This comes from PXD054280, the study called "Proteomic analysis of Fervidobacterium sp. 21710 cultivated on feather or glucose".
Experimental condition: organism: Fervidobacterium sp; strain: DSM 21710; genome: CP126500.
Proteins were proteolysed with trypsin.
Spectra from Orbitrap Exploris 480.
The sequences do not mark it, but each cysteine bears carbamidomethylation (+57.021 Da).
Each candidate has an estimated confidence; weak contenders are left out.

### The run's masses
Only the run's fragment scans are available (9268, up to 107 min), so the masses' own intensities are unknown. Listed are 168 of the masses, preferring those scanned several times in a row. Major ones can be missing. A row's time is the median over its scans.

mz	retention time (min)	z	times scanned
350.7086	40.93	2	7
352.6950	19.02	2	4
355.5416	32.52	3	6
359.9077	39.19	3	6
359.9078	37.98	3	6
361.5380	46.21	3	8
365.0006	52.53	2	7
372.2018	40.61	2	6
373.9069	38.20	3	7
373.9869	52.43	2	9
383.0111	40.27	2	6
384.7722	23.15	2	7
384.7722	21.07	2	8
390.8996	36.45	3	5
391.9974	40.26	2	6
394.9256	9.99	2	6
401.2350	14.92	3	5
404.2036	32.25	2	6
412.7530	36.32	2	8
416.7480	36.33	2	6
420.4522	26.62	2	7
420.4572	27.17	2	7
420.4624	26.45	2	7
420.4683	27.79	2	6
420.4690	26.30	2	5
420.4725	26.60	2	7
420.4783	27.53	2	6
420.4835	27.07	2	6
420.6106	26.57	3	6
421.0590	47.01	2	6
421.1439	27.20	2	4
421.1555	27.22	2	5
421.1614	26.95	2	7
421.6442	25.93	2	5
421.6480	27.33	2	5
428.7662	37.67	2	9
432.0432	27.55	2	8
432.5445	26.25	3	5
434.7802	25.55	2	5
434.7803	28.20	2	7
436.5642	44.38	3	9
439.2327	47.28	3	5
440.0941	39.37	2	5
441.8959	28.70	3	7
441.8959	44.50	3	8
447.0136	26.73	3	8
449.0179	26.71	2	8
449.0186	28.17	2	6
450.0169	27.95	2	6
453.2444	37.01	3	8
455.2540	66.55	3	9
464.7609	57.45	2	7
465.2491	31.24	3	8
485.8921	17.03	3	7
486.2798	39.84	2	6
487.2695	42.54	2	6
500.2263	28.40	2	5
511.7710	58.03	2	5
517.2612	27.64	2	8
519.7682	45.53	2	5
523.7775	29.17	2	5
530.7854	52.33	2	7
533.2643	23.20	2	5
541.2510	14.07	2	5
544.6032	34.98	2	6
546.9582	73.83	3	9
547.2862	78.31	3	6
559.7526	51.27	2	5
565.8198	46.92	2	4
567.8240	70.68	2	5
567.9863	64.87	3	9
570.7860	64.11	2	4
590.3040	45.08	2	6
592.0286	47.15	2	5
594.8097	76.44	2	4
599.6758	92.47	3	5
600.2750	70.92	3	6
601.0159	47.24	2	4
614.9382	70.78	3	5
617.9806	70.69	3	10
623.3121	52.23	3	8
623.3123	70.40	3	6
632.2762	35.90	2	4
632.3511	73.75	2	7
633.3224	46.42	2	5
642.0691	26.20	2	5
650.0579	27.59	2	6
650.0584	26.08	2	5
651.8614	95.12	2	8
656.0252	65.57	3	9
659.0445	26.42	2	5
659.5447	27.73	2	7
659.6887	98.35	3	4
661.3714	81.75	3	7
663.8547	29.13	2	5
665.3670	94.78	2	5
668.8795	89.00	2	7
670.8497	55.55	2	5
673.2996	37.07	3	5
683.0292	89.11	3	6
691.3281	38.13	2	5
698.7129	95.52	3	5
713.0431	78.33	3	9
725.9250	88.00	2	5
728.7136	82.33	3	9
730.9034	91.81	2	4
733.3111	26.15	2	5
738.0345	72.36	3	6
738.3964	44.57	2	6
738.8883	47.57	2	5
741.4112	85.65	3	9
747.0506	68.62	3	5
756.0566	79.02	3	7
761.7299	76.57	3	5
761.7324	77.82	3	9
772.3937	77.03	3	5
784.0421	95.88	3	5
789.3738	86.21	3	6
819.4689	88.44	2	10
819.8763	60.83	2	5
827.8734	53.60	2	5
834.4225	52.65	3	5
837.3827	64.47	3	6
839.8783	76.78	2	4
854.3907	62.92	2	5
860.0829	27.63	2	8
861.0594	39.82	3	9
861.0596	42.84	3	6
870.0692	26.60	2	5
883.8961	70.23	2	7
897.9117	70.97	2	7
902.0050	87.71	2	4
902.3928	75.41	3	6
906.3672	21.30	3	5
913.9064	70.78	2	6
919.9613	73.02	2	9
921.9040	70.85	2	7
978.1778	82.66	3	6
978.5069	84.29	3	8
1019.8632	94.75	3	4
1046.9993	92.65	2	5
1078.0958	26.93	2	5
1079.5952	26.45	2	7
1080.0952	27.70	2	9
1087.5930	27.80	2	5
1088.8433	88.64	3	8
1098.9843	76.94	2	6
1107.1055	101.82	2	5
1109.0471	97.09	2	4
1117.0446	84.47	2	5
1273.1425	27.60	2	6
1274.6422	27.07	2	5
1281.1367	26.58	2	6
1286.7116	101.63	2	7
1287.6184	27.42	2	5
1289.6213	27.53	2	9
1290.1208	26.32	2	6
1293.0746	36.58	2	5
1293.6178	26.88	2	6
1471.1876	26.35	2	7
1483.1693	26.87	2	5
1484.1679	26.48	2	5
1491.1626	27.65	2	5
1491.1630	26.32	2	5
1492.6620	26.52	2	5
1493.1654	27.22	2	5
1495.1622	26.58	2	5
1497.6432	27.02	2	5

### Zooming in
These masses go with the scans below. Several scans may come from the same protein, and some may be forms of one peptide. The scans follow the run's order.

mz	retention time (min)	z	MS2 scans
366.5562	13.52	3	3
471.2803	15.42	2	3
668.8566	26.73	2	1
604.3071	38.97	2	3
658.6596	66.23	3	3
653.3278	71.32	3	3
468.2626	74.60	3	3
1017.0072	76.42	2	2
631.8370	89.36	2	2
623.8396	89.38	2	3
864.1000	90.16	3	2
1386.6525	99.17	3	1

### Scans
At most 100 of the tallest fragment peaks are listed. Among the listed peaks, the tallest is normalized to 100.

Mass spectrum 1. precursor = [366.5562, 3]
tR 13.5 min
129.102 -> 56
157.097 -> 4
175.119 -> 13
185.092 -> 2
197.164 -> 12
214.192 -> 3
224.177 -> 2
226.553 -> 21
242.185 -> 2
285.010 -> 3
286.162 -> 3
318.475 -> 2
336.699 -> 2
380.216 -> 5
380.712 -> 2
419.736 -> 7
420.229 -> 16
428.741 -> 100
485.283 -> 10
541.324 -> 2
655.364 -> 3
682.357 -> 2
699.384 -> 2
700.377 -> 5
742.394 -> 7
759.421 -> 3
Matches:
- KIPSNNLRR	high
Protein: Alkaline phosphatase (JM64_07260, A0A172T420, Fervidobacterium pennivorans)
Peaks accounted for: internal-PS-28 (157.097), y1 (175.119), internal-PS (185.092), a2 (214.192), b2-18 (224.177), b2 (242.185), y7^3 (286.162), y5^2 (336.699), y6^2 (380.216), y7-18^2 (419.736), y7-17^2 (420.229), y7^2 (428.741), y8^2 (485.283), y4-17 (541.324), y5-17 (655.364), y6-17 (742.394), y6 (759.421)

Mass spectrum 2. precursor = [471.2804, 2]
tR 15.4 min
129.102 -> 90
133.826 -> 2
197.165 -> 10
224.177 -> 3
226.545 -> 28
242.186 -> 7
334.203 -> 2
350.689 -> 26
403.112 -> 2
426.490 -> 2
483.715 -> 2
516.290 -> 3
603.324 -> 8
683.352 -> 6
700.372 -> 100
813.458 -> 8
Relative to scan 1, the neutral mass is about 156.10 Da lighter. Recurring here: that scan's b2. Moved by the same mass, divided by the ion's charge: that scan's y6 to 603.324 (y5 here), y7^2 to 350.689 (y6^2 here).
Matches:
- KIPSNNLR	fairly high
Protein: Alkaline phosphatase (JM64_07260, A0A172T420, Fervidobacterium pennivorans)
Peaks accounted for: b2-18 (224.177), b2 (242.186), y6^2 (350.689), y4 (516.290), y5 (603.324), y6-17 (683.352), y6 (700.372), y7 (813.458)

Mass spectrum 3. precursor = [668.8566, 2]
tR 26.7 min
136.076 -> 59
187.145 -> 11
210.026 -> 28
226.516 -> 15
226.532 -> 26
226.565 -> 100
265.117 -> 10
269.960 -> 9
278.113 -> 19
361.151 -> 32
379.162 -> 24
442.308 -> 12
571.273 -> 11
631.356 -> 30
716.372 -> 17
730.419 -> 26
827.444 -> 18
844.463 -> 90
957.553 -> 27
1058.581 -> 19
Matches:
- GGYTINVEQARK as its M+1 isotope	fairly high
Protein: Alkaline phosphatase (JM64_07260, A0A172T420, Fervidobacterium pennivorans)
Peaks accounted for: Imm-Y (136.076), internal-YT (265.117), b3 (278.113), b4-18 (361.151), b4 (379.162), y5 (631.356), y6 (730.419), y7-17 (827.444), y7 (844.463), y8 (957.553), y9 (1058.581)

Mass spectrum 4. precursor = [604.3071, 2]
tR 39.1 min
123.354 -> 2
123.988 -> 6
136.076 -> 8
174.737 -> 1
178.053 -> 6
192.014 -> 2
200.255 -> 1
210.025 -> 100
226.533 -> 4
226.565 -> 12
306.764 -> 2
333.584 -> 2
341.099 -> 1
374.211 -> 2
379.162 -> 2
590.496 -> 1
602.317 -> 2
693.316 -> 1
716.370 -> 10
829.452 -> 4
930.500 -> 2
Matches:
- GGYTINVEQAR	high
Protein: Alkaline phosphatase (JM64_07260, A0A172T420, Fervidobacterium pennivorans)
Peaks accounted for: Imm-Y (136.076), y3 (374.211), b4 (379.162), y5 (602.317), y6 (716.370), y7 (829.452), y8 (930.500)

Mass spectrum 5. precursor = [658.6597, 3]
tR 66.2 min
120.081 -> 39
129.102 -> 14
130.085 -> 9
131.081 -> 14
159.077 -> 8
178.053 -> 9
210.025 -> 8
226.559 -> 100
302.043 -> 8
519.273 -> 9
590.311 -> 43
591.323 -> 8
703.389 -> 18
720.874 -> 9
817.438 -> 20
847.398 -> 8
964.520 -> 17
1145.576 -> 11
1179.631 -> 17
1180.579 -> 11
Matches:
- GTTQM(+15.99)FLSQFNIADKEK	fairly high
Protein: Alkaline phosphatase (JM64_07260, A0A172T420, Fervidobacterium pennivorans)
Peaks accounted for: Imm-F (120.081), y1-18 (129.102), y1-17 (130.085), a2 (131.081), b2 (159.077), y4 (519.273), y5 (590.311), y6 (703.389), y7 (817.438), y8 (964.520)

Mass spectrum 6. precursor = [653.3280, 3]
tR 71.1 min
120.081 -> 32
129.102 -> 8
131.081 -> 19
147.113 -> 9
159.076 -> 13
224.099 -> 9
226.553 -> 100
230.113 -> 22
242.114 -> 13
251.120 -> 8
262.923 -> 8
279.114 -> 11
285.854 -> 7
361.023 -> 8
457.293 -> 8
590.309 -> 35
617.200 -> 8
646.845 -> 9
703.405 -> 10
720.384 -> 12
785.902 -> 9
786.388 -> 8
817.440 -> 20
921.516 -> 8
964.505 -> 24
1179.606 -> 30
Compared with scan 5, the neutral mass is about 16.00 Da lighter. Recurring here: scan 5's b2, y5, y6, y7 and y8.
Matches:
- GTTQMFLSQFNIADKEK	high
Protein: Alkaline phosphatase (JM64_07260, A0A172T420, Fervidobacterium pennivorans)
Peaks accounted for: Imm-F (120.081), y1-18 (129.102), a2 (131.081), y1 (147.113), b2 (159.076), internal-TQ (230.113), b3-18 (242.114), internal-MF-28 (251.120), internal-MF (279.114), y5 (590.309), y11^2 (646.845), y6 (703.405), y12^2 (720.384), y13^2 (785.902), y7 (817.440), y8 (964.505), y10 (1179.606)

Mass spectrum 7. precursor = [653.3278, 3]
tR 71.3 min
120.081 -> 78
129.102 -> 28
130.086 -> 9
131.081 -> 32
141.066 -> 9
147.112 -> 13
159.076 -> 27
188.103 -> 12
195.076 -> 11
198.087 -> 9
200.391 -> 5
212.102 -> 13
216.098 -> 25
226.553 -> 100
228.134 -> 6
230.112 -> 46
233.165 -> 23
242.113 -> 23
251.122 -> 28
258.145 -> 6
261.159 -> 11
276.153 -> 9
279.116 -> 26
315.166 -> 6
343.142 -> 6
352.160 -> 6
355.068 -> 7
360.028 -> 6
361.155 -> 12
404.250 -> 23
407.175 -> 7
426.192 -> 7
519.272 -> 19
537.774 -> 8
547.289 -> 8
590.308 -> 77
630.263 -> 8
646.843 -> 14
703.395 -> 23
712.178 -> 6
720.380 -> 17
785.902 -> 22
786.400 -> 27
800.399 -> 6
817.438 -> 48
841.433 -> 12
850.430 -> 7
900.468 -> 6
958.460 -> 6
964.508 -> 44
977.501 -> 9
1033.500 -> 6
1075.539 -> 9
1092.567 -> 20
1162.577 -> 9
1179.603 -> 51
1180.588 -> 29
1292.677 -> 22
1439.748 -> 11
Same precursor as scan 6 and at about the same time. Recurring here: scan 6's y5, y6, y7, y8, y10, y11^2, y12^2 and y13^2.
Matches:
- GTTQMFLSQFNIADKEK	high
Protein: Alkaline phosphatase (JM64_07260, A0A172T420, Fervidobacterium pennivorans)
Peaks accounted for: Imm-F (120.081), y1-18 (129.102), y1-17 (130.086), a2 (131.081), b2-18 (141.066), y1 (147.112), b2 (159.076), internal-SQ-28 (188.103), internal-SQ-18 (198.087), internal-TQ-18 (212.102), internal-SQ (216.098), internal-NI (228.134), internal-TQ (230.112), internal-FL-28 (233.165), b3-18 (242.113), internal-MF-28 (251.122), y2-18 (258.145), internal-FL (261.159), y2 (276.153), internal-MF (279.116), internal-ADK (315.166), internal-TQM-18 (343.142), internal-TQM (361.155), y3 (404.250), internal-QMF (407.175), y4 (519.272), y9-18^2 (537.774), y5 (590.308), y11^2 (646.843), y6 (703.395), y12^2 (720.380), y13^2 (785.902), y13^2 13C (786.400), y7 (817.438), y8 (964.508), y9-17 (1075.539), y9 (1092.567), y10-17 (1162.577), y10 (1179.603), y11 (1292.677), y12 (1439.748)

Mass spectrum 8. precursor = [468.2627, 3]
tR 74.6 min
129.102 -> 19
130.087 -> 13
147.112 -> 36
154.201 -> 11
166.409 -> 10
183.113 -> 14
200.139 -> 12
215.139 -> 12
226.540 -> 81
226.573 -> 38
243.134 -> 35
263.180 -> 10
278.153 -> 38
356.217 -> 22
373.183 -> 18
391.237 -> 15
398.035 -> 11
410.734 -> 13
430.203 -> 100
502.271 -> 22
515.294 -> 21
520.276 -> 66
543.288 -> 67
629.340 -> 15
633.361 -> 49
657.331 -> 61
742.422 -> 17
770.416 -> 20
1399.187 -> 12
Matches:
- RTDGLNLIELMK	high
Protein: Alkaline phosphatase (JM64_07260, A0A172T420, Fervidobacterium pennivorans)
Peaks accounted for: y1-18 (129.102), y1-17 (130.087), y1 (147.112), internal-IE-28 (215.139), internal-IE (243.134), y2 (278.153), internal-LIE (356.217), b3 (373.183), y3 (391.237), b4 (430.203), y4-18 (502.271), a5 (515.294), y4 (520.276), b5 (543.288), a6 (629.340), y5 (633.361), b6 (657.331), a7 (742.422), b7 (770.416)

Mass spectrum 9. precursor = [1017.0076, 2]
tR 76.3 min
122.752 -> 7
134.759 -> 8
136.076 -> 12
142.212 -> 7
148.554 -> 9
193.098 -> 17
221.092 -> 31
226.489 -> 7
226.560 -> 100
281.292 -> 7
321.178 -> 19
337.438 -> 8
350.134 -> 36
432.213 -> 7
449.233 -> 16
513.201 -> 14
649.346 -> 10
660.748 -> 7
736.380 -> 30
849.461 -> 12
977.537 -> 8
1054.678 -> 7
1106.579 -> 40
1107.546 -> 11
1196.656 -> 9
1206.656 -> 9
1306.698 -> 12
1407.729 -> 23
Matches:
- GYEYITTVEQLSTVQSSK	high
Protein: Alkaline phosphatase (JM64_07260, A0A172T420, Fervidobacterium pennivorans)
Peaks accounted for: Imm-Y (136.076), a2 (193.098), b2 (221.092), y3 (321.178), b3 (350.134), y4-17 (432.213), y4 (449.233), b4 (513.201), y6 (649.346), y7 (736.380), y8 (849.461), y9 (977.537), y10 (1106.579), y12 (1306.698), y13 (1407.729)

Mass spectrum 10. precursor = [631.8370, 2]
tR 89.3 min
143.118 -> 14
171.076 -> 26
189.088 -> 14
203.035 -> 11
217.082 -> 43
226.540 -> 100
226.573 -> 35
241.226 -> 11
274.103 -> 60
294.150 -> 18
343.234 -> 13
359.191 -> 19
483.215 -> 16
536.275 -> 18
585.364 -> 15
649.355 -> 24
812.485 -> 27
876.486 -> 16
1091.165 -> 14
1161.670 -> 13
Matches:
- TDGLNLIELM(+15.99)K	high
Protein: Alkaline phosphatase (JM64_07260, A0A172T420, Fervidobacterium pennivorans)
Peaks accounted for: a2 (189.088), b2 (217.082), b3 (274.103), y2 (294.150), y3-64 (343.234), b5-18 (483.215), y4 (536.275), y5-64 (585.364), y5 (649.355), y7-64 (812.485), y7 (876.486)

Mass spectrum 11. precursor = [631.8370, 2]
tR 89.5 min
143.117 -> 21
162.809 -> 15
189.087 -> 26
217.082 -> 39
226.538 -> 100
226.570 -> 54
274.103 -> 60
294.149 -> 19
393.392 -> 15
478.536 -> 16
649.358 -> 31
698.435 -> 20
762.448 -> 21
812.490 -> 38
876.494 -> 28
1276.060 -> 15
Same precursor as scan 10 and at about the same time. The peaks in common include that scan's b2, b3, y2, y5 and y7.
Matches:
- TDGLNLIELM(+15.99)K	high
Protein: Alkaline phosphatase (JM64_07260, A0A172T420, Fervidobacterium pennivorans)
Peaks accounted for: a2 (189.087), b2 (217.082), b3 (274.103), y2 (294.149), y5 (649.358), y6 (762.448), y7-64 (812.490), y7 (876.494)

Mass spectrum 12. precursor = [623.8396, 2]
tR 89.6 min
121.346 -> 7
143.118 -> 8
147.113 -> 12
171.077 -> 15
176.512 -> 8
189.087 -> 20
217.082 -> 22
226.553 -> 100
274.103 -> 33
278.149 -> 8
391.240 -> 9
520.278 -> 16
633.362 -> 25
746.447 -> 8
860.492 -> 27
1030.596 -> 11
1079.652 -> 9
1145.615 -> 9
Relative to scan 10, the neutral mass is about 15.99 Da lighter. Shared peaks include that scan's b2 and b3. Moved by the same mass: that scan's y2 to 278.149, y4 to 520.278, y5 to 633.362, y7 to 860.492.
Matches:
- TDGLNLIELMK	high
Protein: Alkaline phosphatase (JM64_07260, A0A172T420, Fervidobacterium pennivorans)
Peaks accounted for: y1 (147.113), a2 (189.087), b2 (217.082), b3 (274.103), y2 (278.149), y3 (391.240), y4 (520.278), y5 (633.362), y6 (746.447), y7 (860.492), y9 (1030.596), y10 (1145.615)

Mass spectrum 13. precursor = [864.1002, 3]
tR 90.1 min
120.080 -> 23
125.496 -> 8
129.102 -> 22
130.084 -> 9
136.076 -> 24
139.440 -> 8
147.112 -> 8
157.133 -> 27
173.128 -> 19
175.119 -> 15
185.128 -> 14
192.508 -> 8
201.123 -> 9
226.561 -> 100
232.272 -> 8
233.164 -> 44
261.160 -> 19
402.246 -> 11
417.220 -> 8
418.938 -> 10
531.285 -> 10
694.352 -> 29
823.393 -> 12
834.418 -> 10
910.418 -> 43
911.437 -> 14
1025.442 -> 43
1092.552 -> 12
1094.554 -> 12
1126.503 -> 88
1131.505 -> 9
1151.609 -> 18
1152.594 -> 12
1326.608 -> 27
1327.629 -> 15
Matches:
- FIAGLKDWYGISITDSEYENLR	high
Protein: Alkaline phosphatase (JM64_07260, A0A172T420, Fervidobacterium pennivorans)
Peaks accounted for: Imm-F (120.080), Imm-Y (136.076), internal-IA-28 (157.133), internal-IS-28 (173.128), y1 (175.119), internal-IA (185.128), internal-IS (201.123), a2 (233.164), b2 (261.160), y3 (402.246), y4 (531.285), y5 (694.352), y6 (823.393), y7 (910.418), y8 (1025.442), y18-18^2 (1092.552), b9 (1094.554), y9 (1126.503), b10 (1151.609), y11 (1326.608)

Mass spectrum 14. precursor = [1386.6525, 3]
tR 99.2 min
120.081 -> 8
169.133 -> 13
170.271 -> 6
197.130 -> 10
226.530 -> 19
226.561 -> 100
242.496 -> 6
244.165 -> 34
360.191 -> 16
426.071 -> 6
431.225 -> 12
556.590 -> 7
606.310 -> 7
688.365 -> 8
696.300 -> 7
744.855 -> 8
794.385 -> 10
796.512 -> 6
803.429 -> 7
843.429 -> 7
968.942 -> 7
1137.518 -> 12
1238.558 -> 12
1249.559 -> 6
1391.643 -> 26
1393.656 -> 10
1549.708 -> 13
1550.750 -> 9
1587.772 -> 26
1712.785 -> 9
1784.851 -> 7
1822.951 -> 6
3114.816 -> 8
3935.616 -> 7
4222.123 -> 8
Matches:
- VGFGWTTFDHTAAPVPVYAFGPGAYYFTGFMDNTDIPK	low
Protein: Alkaline phosphatase (JM64_07260, A0A172T420, Fervidobacterium pennivorans), if the peptide is right
Peaks accounted for: Imm-F (120.081), y2 (244.165), internal-PVY (360.191), b14^2 (744.855), b15^2 (794.385), y17^2 (968.942), y10 (1137.518), y11 (1238.558), b11 (1249.559), b13 (1391.643), b15 (1587.772)

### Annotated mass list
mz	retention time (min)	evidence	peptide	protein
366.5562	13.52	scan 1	KIPSNNLRR	Alkaline phosphatase (A0A172T420)
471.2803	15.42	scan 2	KIPSNNLR	Alkaline phosphatase (A0A172T420)
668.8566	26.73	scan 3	GGYTINVEQARK as its M+1 isotope	Alkaline phosphatase (A0A172T420)
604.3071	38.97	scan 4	GGYTINVEQAR	Alkaline phosphatase (A0A172T420)
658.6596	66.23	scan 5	GTTQM(+15.99)FLSQFNIADKEK	Alkaline phosphatase (A0A172T420)
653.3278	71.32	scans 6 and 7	GTTQMFLSQFNIADKEK	Alkaline phosphatase (A0A172T420)
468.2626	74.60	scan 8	RTDGLNLIELMK	Alkaline phosphatase (A0A172T420)
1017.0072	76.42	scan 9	GYEYITTVEQLSTVQSSK	Alkaline phosphatase (A0A172T420)
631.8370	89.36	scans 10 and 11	TDGLNLIELM(+15.99)K	Alkaline phosphatase (A0A172T420)
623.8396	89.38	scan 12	TDGLNLIELMK	Alkaline phosphatase (A0A172T420)
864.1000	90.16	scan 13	FIAGLKDWYGISITDSEYENLR	Alkaline phosphatase (A0A172T420)
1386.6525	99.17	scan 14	VGFGWTTFDHTAAPVPVYAFGPGAYYFTGFMDNTDIPK (uncertain)	Alkaline phosphatase (A0A172T420), if the peptide is right

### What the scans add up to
- Scans 1, 2, 3, 4, 5, 6, 7, 8, 9, 10, 11, 12 and 13: 9 peptides of Alkaline phosphatase (JM64_07260, A0A172T420, Fervidobacterium pennivorans). These scans cover residues 170-181, 184-201, 305-316 and 319-366 of its 436 residues. Scan 14 may belong here too.